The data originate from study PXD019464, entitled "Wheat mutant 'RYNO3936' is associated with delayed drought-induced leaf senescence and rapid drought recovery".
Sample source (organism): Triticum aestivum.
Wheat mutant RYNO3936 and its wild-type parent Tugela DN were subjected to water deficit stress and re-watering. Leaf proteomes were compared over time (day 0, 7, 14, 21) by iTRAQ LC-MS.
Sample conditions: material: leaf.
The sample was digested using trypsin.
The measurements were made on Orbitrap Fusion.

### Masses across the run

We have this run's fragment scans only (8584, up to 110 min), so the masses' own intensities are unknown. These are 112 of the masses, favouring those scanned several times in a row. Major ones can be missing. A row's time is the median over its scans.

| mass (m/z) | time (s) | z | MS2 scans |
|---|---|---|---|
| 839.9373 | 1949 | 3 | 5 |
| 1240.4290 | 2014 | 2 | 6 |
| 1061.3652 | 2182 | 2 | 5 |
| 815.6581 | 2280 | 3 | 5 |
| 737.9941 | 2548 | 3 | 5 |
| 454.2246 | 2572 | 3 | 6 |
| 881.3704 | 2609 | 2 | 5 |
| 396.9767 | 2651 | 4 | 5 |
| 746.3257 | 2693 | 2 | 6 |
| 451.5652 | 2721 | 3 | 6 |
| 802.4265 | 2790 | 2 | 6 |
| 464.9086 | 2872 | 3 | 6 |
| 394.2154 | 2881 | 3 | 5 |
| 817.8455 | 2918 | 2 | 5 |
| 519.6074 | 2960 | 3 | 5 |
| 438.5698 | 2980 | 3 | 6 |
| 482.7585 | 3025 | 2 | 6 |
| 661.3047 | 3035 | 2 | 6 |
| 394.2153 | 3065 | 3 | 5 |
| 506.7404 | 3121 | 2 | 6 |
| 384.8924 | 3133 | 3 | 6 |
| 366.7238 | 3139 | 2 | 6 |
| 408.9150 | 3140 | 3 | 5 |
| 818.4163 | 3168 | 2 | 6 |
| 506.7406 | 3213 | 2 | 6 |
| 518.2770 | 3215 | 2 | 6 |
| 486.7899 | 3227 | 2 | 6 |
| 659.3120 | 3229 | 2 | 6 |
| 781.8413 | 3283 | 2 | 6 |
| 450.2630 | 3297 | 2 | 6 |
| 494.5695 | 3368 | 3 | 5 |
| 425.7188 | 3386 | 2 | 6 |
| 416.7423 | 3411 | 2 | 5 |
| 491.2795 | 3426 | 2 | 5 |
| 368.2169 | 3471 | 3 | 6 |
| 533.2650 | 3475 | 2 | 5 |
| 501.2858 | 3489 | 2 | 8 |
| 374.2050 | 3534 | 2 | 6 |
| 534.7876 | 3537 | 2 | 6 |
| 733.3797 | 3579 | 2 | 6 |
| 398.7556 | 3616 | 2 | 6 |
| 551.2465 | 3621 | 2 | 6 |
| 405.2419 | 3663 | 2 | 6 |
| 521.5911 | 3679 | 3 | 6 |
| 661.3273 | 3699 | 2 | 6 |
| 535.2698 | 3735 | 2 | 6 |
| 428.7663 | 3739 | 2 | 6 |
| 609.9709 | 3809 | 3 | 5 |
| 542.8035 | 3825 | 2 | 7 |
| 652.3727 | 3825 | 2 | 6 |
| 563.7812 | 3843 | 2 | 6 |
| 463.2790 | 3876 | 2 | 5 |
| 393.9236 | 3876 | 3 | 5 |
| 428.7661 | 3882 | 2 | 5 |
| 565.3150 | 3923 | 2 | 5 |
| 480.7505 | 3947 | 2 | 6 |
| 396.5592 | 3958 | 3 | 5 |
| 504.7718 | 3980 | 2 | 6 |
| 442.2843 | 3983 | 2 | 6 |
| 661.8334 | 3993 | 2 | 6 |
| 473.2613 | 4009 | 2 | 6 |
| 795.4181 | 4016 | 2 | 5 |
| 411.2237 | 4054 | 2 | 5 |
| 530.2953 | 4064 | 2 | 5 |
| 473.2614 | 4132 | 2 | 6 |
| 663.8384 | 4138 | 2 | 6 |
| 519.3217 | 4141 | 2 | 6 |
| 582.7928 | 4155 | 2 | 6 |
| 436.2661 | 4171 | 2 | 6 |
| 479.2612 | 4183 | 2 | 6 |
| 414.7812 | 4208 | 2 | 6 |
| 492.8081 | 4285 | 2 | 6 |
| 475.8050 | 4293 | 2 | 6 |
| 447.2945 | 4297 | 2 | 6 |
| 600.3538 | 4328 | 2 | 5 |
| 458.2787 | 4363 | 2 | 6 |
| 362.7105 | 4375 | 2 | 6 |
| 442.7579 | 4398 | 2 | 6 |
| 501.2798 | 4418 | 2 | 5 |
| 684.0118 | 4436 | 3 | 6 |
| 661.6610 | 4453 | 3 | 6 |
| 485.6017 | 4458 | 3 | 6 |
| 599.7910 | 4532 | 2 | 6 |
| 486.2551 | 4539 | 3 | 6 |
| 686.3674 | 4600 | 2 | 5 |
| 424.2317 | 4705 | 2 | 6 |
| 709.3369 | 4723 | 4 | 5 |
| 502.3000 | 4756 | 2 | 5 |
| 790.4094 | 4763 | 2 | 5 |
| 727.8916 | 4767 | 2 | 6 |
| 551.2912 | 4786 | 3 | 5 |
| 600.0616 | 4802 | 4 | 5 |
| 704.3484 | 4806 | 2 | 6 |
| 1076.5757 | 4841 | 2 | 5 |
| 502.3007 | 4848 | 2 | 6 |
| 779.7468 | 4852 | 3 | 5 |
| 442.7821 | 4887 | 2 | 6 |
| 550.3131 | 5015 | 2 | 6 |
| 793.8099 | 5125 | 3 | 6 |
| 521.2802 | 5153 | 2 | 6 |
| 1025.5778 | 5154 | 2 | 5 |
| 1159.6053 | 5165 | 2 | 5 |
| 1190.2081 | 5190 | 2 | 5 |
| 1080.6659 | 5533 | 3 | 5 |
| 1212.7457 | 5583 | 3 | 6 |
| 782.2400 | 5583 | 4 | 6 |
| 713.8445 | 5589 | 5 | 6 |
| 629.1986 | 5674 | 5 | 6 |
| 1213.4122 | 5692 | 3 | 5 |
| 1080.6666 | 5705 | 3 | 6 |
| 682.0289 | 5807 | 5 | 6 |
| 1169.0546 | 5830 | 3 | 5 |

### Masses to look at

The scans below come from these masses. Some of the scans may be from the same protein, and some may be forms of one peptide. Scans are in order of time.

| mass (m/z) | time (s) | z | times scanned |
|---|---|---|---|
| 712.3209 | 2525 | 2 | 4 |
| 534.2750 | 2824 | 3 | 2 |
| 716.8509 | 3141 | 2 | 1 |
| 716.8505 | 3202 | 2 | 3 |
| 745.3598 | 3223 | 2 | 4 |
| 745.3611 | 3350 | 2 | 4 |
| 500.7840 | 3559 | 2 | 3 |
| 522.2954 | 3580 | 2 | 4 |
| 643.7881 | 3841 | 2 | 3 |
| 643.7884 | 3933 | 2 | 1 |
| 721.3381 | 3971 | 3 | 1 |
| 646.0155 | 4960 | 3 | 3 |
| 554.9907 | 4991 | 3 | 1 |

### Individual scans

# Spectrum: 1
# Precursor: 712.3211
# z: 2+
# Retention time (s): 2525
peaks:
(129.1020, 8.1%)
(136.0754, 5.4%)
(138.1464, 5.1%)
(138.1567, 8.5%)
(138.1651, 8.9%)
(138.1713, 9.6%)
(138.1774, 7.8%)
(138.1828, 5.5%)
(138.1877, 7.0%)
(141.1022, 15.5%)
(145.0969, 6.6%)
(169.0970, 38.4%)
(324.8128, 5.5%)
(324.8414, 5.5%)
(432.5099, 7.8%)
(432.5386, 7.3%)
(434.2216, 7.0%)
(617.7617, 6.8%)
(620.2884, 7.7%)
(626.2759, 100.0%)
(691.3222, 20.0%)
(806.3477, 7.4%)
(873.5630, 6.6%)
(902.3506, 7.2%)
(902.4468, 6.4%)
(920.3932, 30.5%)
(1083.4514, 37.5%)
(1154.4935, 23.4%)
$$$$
Annotated peaks:
434.22 y4
620.29 y6 +AD
691.32 y7 +A
806.35 y8 +D
920.39 y9 +N
1083.45 y10 +Y
1154.49 y11 +A
626.28 y12^2 +P
129.10 y1-18
617.76 y12-17^2
145.10 a2
141.10 int PA-28
169.10 int PA
136.08 immonium Y
Proposed peptides:
  ATPAYNDAADATDK (confidence 99%)

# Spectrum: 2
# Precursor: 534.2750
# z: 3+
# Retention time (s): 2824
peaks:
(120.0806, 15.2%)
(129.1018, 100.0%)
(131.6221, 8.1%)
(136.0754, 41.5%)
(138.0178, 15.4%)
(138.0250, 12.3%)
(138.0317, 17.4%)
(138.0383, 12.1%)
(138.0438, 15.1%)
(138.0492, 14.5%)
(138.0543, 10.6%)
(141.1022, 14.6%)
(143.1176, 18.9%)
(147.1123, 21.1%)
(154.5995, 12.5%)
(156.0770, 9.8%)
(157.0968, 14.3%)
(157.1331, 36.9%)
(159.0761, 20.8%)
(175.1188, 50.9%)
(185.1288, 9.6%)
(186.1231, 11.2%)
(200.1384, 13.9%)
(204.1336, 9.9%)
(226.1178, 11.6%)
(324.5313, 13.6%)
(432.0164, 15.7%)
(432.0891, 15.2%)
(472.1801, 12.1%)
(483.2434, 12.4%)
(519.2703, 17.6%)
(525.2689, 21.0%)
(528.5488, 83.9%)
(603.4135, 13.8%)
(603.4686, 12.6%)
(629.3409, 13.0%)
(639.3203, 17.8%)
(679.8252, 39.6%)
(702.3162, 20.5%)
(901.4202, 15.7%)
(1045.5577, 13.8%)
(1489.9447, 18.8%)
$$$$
Annotated peaks: none
Proposed peptides: no peptide assigned

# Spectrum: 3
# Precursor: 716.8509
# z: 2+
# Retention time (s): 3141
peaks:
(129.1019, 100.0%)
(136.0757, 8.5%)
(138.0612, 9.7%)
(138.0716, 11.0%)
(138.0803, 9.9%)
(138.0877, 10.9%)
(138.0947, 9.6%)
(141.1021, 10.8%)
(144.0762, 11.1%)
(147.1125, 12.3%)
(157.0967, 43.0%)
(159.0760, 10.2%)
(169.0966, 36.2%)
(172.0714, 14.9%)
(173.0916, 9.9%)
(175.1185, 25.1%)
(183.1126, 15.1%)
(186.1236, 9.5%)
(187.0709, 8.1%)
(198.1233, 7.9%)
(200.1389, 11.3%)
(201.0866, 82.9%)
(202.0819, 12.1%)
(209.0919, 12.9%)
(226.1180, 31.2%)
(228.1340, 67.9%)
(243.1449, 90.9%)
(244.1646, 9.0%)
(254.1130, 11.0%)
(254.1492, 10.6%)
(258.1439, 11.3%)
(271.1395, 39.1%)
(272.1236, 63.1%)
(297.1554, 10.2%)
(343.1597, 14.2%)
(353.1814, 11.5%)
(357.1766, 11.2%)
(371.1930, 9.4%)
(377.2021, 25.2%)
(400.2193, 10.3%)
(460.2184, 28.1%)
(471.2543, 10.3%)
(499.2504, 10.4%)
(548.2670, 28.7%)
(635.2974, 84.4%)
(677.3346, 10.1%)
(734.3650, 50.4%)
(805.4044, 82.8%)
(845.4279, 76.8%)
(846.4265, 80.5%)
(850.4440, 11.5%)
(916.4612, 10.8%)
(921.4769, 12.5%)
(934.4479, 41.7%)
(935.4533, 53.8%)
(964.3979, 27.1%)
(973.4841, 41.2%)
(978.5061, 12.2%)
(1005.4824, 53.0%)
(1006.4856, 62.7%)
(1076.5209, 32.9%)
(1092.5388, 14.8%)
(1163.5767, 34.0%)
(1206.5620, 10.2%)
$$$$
Annotated peaks:
147.11 y1 +K
377.20 y3 +TE
548.27 y5 +GN
635.30 y6 +S
734.37 y7 +V
805.40 y8 +A
934.45 y9 +E
1005.48 y10 +A
1076.52 y11 +A
157.10 b2 +GV
228.13 b3 +A
357.18 b4 +E
499.25 b6 +AA
258.14 y2-18
129.10 a2
200.14 a3
471.25 a6
254.11 int AEA-18
272.12 int AEA
343.16 int AEAA
371.19 int VAEA
1006.49 y10 13C
Proposed peptides:
  GVAEAAEAVSGNTEK (confidence 99%)

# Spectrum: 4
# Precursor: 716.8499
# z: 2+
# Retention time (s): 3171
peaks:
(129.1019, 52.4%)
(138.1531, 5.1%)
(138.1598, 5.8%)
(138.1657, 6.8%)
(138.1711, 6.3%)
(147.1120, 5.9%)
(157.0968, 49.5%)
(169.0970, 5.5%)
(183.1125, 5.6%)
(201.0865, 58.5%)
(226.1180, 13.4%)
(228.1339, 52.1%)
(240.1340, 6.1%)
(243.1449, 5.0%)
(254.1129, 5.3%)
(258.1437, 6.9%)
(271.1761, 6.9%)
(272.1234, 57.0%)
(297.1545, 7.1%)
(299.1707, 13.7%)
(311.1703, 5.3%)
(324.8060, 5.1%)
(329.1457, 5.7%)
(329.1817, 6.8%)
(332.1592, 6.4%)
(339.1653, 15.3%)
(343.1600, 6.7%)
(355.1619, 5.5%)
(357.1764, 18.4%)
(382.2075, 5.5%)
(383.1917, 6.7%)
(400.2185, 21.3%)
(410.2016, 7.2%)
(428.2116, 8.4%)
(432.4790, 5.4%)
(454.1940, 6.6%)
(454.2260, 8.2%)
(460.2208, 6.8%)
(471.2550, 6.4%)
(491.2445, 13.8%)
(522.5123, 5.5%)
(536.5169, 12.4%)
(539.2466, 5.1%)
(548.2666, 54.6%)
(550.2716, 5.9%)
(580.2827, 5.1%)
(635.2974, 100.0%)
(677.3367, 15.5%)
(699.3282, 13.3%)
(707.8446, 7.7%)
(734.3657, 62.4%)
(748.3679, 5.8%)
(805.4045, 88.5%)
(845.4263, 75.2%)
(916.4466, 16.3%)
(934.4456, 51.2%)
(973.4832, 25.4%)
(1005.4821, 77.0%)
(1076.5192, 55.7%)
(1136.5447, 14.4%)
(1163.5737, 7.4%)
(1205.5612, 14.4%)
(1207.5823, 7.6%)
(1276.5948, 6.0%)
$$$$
The same precursor as scan 3. The peaks in common include that scan's y1, y5, y6, y7, y8, y9, y10 and y11.
Annotated peaks:
147.11 y1 +K
491.24 y4 +NTE
548.27 y5 +G
635.30 y6 +S
734.37 y7 +V
805.40 y8 +A
934.45 y9 +E
1005.48 y10 +A
1076.52 y11 +A
1205.56 y12 +E
1276.59 y13 +A
157.10 b2 +GV
228.13 b3 +A
357.18 b4 +E
428.21 b5 +A
699.33 b8 +AEA
258.14 y2-18
339.17 b4-18
410.20 b5-18
129.10 a2
329.18 a4
400.22 a5
707.84 precursor-18^2
201.09 int AE
254.11 int AEA-18
272.12 int AEA
343.16 int AEAA
Proposed peptides:
  GVAEAAEAVSGNTEK (confidence 99%)

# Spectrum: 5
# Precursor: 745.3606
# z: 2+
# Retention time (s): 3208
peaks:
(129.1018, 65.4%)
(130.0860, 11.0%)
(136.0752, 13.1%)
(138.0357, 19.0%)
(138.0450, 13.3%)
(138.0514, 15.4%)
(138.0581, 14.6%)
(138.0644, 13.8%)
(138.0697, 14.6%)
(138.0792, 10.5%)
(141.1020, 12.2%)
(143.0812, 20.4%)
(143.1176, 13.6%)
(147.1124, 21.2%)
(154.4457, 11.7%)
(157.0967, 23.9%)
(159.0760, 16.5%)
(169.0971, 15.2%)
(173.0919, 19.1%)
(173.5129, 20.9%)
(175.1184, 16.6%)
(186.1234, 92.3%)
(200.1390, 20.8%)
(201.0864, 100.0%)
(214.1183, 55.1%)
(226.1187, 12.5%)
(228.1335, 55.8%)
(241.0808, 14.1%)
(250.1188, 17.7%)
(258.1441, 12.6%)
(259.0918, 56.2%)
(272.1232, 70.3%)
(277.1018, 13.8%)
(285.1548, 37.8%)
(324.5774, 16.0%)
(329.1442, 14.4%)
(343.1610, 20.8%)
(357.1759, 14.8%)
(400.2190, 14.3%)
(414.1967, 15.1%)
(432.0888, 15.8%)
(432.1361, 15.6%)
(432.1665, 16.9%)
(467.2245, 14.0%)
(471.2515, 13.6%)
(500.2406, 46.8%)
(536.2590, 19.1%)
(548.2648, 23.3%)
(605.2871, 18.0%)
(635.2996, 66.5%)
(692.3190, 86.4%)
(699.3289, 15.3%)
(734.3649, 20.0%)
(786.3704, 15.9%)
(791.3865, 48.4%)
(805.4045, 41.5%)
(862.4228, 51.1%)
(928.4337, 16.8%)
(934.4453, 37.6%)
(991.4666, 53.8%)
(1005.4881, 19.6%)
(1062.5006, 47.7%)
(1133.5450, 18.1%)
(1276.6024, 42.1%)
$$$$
Annotated peaks:
147.11 y1 +K
548.26 y4 +NTE(cam)
605.29 y5 +G
692.32 y6 +S
791.39 y7 +V
862.42 y8 +A
991.47 y9 +E
1062.50 y10 +A
1133.55 y11 +A
157.10 b2 +GV
228.13 b3 +A
357.18 b4 +E
699.33 b8
130.09 y1-17
129.10 a2
200.14 a3
258.14 int AVS
272.12 int AEA
343.16 int AEAA
Proposed peptides:
  GVAEAAEAVSGNTE(cam)K (confidence 45%)

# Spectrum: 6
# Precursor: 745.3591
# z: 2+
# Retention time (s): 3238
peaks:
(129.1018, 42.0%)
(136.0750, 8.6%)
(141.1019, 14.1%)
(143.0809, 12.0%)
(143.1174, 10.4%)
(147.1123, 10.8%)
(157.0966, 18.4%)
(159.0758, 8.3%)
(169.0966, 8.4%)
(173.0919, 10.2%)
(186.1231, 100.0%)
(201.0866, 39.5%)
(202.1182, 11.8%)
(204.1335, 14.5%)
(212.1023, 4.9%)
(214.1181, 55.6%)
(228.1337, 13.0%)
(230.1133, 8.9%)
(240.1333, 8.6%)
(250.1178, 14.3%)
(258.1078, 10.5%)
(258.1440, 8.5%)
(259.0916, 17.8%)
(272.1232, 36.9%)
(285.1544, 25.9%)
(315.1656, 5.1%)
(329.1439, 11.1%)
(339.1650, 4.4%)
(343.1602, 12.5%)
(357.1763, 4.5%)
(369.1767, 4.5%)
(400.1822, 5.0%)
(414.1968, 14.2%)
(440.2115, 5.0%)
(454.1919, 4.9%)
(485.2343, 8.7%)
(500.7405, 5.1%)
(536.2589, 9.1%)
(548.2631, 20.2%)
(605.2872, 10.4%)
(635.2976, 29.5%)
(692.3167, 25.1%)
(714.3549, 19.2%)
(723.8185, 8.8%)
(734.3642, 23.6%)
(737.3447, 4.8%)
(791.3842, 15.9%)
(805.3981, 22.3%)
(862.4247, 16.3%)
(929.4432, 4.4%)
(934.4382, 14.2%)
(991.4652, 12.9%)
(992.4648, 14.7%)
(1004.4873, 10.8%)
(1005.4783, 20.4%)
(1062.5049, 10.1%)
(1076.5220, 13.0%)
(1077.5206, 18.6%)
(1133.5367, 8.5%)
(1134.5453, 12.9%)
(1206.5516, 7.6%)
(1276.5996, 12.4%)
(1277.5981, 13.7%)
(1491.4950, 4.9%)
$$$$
Against scan 3, the neutral mass is about 57.02 Da heavier. The peaks in common include that scan's y1, y5, y6, y7, y8, y9, y10 and y11. Moved by the same mass: that scan's b2 to 214.12, b3 to 285.15, b4 to 414.20.
Annotated peaks:
147.11 y1 +K
548.26 y5
635.30 y6 +S
734.36 y7 +V
805.40 y8 +A
934.44 y9 +E
1005.48 y10 +A
1076.52 y11 +A
1276.60 y13 +AE
214.12 b2 +(cam)-GV
285.15 b3 +A
414.20 b4 +E
485.23 b5 +A
129.10 y1-18
258.14 y2-18
186.12 a2
272.12 int AEA
315.17 int AVSG
343.16 int AEAA
1277.60 y13 13C
Proposed peptides:
  (cam)-GVAEAAEAVSGNTEK (confidence 70%)

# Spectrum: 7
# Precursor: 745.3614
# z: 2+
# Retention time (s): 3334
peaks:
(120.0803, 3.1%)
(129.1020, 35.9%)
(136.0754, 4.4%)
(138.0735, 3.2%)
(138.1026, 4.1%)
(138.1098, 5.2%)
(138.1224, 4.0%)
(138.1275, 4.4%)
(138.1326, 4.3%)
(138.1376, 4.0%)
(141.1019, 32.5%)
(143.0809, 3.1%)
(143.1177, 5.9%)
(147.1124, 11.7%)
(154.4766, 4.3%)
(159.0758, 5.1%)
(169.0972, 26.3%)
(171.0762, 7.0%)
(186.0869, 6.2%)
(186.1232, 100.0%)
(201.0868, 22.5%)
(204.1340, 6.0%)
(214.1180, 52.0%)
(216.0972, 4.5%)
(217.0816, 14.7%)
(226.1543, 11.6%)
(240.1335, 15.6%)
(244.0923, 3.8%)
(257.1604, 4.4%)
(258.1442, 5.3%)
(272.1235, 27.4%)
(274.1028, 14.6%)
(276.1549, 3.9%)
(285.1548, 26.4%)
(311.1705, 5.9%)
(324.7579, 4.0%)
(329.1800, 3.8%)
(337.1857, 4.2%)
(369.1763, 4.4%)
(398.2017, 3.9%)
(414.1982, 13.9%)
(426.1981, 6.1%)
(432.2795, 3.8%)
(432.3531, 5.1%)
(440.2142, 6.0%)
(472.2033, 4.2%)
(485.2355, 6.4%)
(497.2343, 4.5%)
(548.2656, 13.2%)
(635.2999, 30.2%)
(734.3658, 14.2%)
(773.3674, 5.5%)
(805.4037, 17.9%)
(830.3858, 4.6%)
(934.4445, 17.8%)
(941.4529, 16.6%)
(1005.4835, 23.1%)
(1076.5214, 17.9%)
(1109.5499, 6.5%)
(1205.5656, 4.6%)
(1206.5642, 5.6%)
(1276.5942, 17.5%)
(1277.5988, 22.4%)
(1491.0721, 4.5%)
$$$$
Relative to scan 3, this peptide measures about 57.02 Da heavier. Recurring here: scan 3's y1, y5, y6, y7, y8, y9, y10 and y11. Moved by the same mass: scan 3's b2 to 214.12, b3 to 285.15, b4 to 414.20.
Annotated peaks:
147.11 y1 +K
276.15 y2 +E
548.27 y5 +GNT
635.30 y6 +S
734.37 y7 +V
805.40 y8 +A
934.44 y9 +E
1005.48 y10 +A
1076.52 y11 +A
1205.57 y12 +E
1276.59 y13 +A
214.12 b2 +(cam)-GV
285.15 b3 +A
414.20 b4 +E
485.24 b5 +A
129.10 y1-18
258.14 y2-18
186.12 a2
257.16 a3
143.08 int AA
201.09 int AE
216.10 int NT
272.12 int AEA
1206.56 y12 13C
1277.60 y13 13C
Proposed peptides:
  (cam)-GVAEAAEAVSGNTEK (confidence 70%)

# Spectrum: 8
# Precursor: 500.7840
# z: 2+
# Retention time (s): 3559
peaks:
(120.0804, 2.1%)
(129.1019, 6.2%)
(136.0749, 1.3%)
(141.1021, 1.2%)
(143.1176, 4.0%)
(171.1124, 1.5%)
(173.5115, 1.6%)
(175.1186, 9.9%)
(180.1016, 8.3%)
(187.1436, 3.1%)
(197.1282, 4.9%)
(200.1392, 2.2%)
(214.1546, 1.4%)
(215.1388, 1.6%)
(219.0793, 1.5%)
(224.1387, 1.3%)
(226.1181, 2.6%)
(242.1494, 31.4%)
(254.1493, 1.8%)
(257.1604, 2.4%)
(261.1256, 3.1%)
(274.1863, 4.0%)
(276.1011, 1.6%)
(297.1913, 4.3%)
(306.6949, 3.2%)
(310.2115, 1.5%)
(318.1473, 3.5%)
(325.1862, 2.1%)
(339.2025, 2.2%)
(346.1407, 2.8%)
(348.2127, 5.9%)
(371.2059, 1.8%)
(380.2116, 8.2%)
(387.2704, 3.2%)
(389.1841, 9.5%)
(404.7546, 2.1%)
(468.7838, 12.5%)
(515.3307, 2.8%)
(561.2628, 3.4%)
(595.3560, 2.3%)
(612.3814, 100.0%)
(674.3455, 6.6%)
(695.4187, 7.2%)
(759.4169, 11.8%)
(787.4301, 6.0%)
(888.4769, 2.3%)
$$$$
Annotated peaks:
175.12 y1 +R
274.19 y2 +V
387.27 y3 +I
515.33 y4 +Q
612.38 y5 +P
306.69 y5^2
759.42 y6 +M(ox)
380.21 y6^2
242.15 b3 +AGL
389.18 b4 +M(ox)
257.16 y2-17
595.36 y5-17
695.42 y6-64
348.21 y6-64^2
224.14 b3-18
325.19 b4-64
214.15 a3
468.78 precursor-64^2
143.12 int GL-28
171.11 int GL
226.12 int PQ
261.13 int LM(ox)
318.15 int GLM(ox)
339.20 int PQI
Proposed peptides:
  AGLM(ox)PQIVR (confidence 99%)

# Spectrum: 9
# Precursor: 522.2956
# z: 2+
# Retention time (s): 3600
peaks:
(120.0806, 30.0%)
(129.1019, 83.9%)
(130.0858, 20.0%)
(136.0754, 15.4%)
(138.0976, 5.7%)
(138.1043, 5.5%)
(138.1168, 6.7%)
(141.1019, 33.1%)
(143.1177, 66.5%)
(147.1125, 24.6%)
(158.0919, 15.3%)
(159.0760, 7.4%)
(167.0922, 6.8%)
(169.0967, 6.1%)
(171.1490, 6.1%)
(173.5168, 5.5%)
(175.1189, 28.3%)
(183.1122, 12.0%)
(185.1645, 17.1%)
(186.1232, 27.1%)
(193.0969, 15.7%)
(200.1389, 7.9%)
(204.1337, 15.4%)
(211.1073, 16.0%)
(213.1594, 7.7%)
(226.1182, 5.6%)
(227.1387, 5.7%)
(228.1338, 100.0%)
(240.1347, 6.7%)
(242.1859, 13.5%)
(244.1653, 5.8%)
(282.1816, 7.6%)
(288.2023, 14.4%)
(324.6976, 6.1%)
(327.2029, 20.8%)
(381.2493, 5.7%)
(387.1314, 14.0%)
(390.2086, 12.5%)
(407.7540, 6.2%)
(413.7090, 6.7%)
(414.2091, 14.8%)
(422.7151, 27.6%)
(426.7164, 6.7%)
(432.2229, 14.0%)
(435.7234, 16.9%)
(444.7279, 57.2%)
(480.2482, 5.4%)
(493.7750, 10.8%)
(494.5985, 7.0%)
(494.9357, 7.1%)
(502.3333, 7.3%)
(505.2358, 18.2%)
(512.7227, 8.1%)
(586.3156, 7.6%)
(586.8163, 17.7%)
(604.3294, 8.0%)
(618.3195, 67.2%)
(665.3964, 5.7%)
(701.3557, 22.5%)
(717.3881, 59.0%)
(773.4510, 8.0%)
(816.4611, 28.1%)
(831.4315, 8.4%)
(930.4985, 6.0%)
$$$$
Annotated peaks:
175.12 y1 +R
390.21 y3 +NT
505.24 y4 +D
618.32 y5 +I
717.39 y6 +V
816.46 y7 +V
930.50 y8 +N
228.13 b2 +LN
327.20 b3 +V
158.09 y1-17
211.11 b2-17
200.14 a2
Proposed peptides:
  LNVVIDNTR (confidence 99%)

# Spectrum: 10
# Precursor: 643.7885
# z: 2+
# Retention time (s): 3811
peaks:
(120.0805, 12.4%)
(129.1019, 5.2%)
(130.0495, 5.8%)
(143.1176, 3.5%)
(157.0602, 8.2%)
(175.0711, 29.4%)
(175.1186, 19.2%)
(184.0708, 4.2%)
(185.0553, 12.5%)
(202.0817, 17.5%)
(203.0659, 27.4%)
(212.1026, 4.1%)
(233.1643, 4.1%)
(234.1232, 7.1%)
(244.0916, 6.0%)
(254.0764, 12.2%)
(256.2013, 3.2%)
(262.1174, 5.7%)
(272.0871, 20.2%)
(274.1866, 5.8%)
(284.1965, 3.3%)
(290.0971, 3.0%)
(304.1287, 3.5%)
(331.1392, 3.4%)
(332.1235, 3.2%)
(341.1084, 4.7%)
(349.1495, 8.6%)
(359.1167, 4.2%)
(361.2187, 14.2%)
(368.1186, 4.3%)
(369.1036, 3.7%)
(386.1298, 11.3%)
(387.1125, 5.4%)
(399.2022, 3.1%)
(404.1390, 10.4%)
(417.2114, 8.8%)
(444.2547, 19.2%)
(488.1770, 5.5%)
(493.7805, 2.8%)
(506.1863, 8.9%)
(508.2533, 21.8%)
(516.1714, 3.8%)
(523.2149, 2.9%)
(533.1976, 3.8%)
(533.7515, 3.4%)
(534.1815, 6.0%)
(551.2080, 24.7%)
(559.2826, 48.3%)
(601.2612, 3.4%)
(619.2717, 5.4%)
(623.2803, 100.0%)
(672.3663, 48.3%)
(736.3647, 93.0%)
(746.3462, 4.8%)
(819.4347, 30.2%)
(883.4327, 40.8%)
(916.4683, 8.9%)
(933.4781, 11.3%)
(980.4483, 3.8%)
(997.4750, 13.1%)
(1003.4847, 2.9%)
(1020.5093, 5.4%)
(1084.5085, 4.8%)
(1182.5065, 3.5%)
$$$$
Annotated peaks:
175.12 y1 +R
274.19 y2 +V
361.22 y3 +S
508.25 y4 +M(ox)
623.28 y5 +D
736.36 y6 +I
883.43 y7 +F
997.48 y8 +N
1084.51 y9 +S
203.07 b2 +DS
290.10 b3 +S
404.14 b4 +N
551.21 b5 +F
444.25 y4-64
559.28 y5-64
672.37 y6-64
819.43 y7-64
933.48 y8-64
980.45 y8-17
1020.51 y9-64
533.75 y9-18^2
185.06 b2-18
272.09 b3-18
386.13 b4-18
387.11 b4-17
533.20 b5-18
534.18 b5-17
175.07 a2
523.21 a5
184.07 int SN-18
202.08 int SN
234.12 int NF-28
262.12 int NF
331.14 int SNF-18
349.15 int SNF
120.08 immonium F
Proposed peptides:
  DSSNFIDM(ox)SVR (confidence 99%)

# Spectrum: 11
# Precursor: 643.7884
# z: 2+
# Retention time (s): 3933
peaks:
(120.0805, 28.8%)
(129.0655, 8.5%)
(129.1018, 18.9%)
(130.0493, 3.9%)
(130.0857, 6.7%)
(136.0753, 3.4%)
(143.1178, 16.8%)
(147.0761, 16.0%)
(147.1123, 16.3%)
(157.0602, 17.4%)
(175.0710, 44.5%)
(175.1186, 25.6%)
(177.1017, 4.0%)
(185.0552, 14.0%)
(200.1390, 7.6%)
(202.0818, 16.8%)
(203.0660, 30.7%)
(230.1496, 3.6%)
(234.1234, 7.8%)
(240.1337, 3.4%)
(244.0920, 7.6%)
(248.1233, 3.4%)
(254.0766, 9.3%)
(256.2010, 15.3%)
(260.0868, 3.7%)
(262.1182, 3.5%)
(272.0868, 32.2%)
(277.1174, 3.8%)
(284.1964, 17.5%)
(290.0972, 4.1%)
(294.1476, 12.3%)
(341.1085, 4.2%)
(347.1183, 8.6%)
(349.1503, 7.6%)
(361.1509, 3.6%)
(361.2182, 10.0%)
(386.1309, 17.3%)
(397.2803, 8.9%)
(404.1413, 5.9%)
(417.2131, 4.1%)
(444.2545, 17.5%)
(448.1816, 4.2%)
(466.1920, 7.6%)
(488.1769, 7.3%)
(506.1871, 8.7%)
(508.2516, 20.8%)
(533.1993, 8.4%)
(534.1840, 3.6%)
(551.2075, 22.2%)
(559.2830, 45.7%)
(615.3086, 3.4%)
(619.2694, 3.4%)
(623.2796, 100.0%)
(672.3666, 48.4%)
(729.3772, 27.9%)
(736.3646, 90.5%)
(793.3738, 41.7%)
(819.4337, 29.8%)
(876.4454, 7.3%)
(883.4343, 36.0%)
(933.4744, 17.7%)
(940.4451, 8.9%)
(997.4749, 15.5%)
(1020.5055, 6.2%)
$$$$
Same precursor as scan 10, but 2 min later. Recurring here: scan 10's b5, y1, y3, y4, y5, y6, y7 and y8.
Annotated peaks:
175.12 y1 +R
361.22 y3 +SV
508.25 y4 +M(ox)
623.28 y5 +D
736.36 y6 +I
883.43 y7 +F
997.47 y8 +N
203.07 b2 +DS
290.10 b3 +S
404.14 b4 +N
551.21 b5 +F
444.25 y4-64
559.28 y5-64
672.37 y6-64
819.43 y7-64
933.47 y8-64
1020.51 y9-64
185.06 b2-18
272.09 b3-18
386.13 b4-18
533.20 b5-18
534.18 b5-17
175.07 a2
202.08 int SN
234.12 int NF-28
262.12 int NF
349.15 int SNF
120.08 immonium F
Proposed peptides:
  DSSNFIDM(ox)SVR (confidence 99%)

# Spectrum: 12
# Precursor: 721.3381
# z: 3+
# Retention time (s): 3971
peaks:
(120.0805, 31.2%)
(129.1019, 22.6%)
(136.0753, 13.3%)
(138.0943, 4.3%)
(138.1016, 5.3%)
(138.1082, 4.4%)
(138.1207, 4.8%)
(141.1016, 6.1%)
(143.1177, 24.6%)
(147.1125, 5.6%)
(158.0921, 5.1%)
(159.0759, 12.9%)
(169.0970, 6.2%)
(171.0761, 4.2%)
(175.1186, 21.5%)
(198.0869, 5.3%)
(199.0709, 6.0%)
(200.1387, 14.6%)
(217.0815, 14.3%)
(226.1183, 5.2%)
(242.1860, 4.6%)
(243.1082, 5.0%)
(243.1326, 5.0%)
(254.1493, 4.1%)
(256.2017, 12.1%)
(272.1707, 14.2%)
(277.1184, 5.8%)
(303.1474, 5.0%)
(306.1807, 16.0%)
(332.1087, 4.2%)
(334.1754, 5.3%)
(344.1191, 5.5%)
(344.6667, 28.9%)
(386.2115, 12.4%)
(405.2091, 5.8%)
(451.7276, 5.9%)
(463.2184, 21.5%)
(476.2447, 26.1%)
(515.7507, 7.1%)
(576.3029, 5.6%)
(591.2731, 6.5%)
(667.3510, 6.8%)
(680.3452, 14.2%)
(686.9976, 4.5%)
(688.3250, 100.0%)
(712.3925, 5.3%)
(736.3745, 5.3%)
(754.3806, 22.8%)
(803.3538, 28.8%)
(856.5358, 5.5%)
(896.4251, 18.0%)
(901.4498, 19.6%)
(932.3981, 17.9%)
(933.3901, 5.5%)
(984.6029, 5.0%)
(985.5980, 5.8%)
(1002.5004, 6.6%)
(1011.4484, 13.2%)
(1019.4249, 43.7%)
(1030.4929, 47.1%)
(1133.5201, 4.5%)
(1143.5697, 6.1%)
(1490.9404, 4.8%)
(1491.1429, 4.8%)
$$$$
Annotated peaks:
175.12 y1 +R
405.21 y3 +TE
476.24 y4 +A
591.27 y5 +D
688.33 y6 +P
344.67 y6^2
803.35 y7 +D
932.40 y8 +E
1019.42 y9 +S
667.35 b7
334.18 b7^2
754.38 b8 +S
901.45 b9 +F
1030.49 b10 +E
515.75 b10^2
1143.57 b11 +L
158.09 y1-17
226.12 b4-17^2
736.37 b8-18
1002.50 a10
141.10 int PA-28
159.08 int AS
169.10 int PA
199.07 int SE-18
217.08 int SE
243.13 int EL
277.12 int FE
332.11 int SED
120.08 immonium F
Proposed peptides:
  VDRPAGASFELSEDPDATER (confidence 99%)

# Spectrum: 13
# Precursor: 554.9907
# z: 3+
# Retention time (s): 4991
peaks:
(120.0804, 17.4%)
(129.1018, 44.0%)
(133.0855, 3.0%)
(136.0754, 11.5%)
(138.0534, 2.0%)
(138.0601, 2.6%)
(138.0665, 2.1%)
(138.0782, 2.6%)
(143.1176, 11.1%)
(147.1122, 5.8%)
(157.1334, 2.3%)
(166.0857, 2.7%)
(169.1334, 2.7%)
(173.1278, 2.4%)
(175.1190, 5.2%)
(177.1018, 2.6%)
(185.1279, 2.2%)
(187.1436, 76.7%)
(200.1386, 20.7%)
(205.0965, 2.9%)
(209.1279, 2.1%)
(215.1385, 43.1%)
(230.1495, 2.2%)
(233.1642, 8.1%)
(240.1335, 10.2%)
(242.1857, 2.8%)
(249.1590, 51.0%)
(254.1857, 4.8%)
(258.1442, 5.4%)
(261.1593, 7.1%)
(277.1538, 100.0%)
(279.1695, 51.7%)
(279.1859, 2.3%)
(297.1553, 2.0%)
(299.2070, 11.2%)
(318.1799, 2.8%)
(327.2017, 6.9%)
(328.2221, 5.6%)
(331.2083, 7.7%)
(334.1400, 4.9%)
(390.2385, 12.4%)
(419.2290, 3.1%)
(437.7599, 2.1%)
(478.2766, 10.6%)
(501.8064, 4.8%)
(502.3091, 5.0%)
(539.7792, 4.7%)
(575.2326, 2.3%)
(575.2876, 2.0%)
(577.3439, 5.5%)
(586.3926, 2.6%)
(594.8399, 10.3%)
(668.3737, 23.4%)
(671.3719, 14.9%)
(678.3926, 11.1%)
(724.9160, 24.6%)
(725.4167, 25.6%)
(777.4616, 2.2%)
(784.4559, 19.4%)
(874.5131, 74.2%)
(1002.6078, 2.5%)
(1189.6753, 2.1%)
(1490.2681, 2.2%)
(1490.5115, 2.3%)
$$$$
Annotated peaks:
175.12 y1 +R
331.21 y3 +GV
478.28 y4 +F
577.34 y5 +V
678.39 y6 +T
777.46 y7 +V
874.51 y8 +P
437.76 y8^2
1002.61 y9 +K
501.81 y9^2
594.84 y11^2 +GE
668.37 y12^2 +F
724.92 y13^2 +L
215.14 b2 +TL
328.22 b3 +L
187.14 a2
318.18 int LFG
334.14 int FGE
120.08 immonium F
502.31 y9^2 13C
725.42 y13^2 13C
Proposed peptides:
  TLLFGEKPVTVFGVR (confidence 99%)

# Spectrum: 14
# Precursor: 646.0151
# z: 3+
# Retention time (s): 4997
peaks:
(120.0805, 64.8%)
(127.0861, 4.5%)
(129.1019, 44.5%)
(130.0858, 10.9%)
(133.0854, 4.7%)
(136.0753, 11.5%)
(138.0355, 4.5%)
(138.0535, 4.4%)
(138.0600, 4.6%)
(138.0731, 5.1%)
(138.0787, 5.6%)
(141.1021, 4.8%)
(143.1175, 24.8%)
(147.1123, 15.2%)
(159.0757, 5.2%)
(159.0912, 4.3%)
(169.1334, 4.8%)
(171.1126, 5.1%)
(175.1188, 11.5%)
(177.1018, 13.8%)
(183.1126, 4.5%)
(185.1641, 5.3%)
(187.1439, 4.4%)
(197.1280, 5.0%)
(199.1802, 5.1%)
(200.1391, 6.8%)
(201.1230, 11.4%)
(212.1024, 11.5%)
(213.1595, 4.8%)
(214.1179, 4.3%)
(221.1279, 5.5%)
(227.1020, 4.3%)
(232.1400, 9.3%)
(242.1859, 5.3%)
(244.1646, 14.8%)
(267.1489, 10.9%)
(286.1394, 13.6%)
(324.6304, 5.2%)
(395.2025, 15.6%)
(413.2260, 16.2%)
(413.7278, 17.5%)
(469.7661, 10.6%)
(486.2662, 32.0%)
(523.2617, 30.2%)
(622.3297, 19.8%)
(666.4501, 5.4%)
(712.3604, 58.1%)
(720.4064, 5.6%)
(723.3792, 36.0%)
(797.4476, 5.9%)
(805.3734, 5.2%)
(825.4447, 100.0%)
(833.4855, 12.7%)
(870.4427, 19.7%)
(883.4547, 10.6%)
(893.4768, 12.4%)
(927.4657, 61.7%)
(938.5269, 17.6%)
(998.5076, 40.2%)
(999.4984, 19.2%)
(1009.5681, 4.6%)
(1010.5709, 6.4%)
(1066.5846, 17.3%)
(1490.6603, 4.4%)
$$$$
Annotated peaks:
175.12 y1 +R
232.14 y2 +G
395.20 y3 +Y
523.26 y4 +Q
622.33 y5 +V
723.38 y6 +T
870.44 y7 +F
927.47 y8 +G
998.51 y9 +A
486.27 b4
712.36 b6 +PE
825.44 b7 +L
413.23 b7^2
938.53 b8 +I
469.77 b8^2
1009.57 b9 +A
1066.58 b10 +G
797.45 a7
183.11 int TV-18
201.12 int TV
227.10 int PE
120.08 immonium F
136.08 immonium Y
Proposed peptides:
  TRLDPELIAGFTVQYGR (confidence 99%)

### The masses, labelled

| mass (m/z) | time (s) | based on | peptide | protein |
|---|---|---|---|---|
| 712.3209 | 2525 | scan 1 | ATPAYNDAADATDK | Wcs19b |
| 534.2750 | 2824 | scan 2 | unlabelled | - |
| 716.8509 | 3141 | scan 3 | GVAEAAEAVSGNTEK | Wcs19b |
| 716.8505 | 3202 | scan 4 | GVAEAAEAVSGNTEK | Wcs19b |
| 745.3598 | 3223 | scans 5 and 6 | (cam)-GVAEAAEAVSGNTEK (uncertain) | Wcs19b, if the peptide is right |
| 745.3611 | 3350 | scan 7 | (cam)-GVAEAAEAVSGNTEK (uncertain) | Wcs19b, if the peptide is right |
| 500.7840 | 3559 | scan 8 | AGLM(ox)PQIVR | ATP synthase delta chain, chloroplastic (A0A3B6QKZ9) |
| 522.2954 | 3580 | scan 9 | LNVVIDNTR | ATP synthase delta chain, chloroplastic (A0A3B6QKZ9) |
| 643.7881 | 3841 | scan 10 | DSSNFIDM(ox)SVR | ATP synthase delta chain, chloroplastic (A0A3B6QKZ9) |
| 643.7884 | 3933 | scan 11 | DSSNFIDM(ox)SVR | ATP synthase delta chain, chloroplastic (A0A3B6QKZ9) |
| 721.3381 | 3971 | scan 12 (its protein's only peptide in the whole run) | VDRPAGASFELSEDPDATER | Maternal effect embryo arrest 59 (W5EJS5) (rests on one peptide) |
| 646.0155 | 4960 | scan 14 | TRLDPELIAGFTVQYGR | ATP synthase delta chain, chloroplastic (A0A3B6QKZ9) |
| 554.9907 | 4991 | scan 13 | TLLFGEKPVTVFGVR | a variant or close relative of GAPC6 |

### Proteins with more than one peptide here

- Scans 1, 3 and 4: 2 peptides of Cold-responsive protein WCOR15-2D (Wcs19b, W5C237). These scans cover residues 51-64 and 79-93 of its 147 residues. Scans 5, 6 and 7 may belong here too.
- Scans 8, 9, 10, 11 and 14: 4 peptides of ATP synthase delta chain, chloroplastic (LOC123145464, A0A3B6QKZ9). These scans cover residues 139-156 and 204-231 of its 250 residues.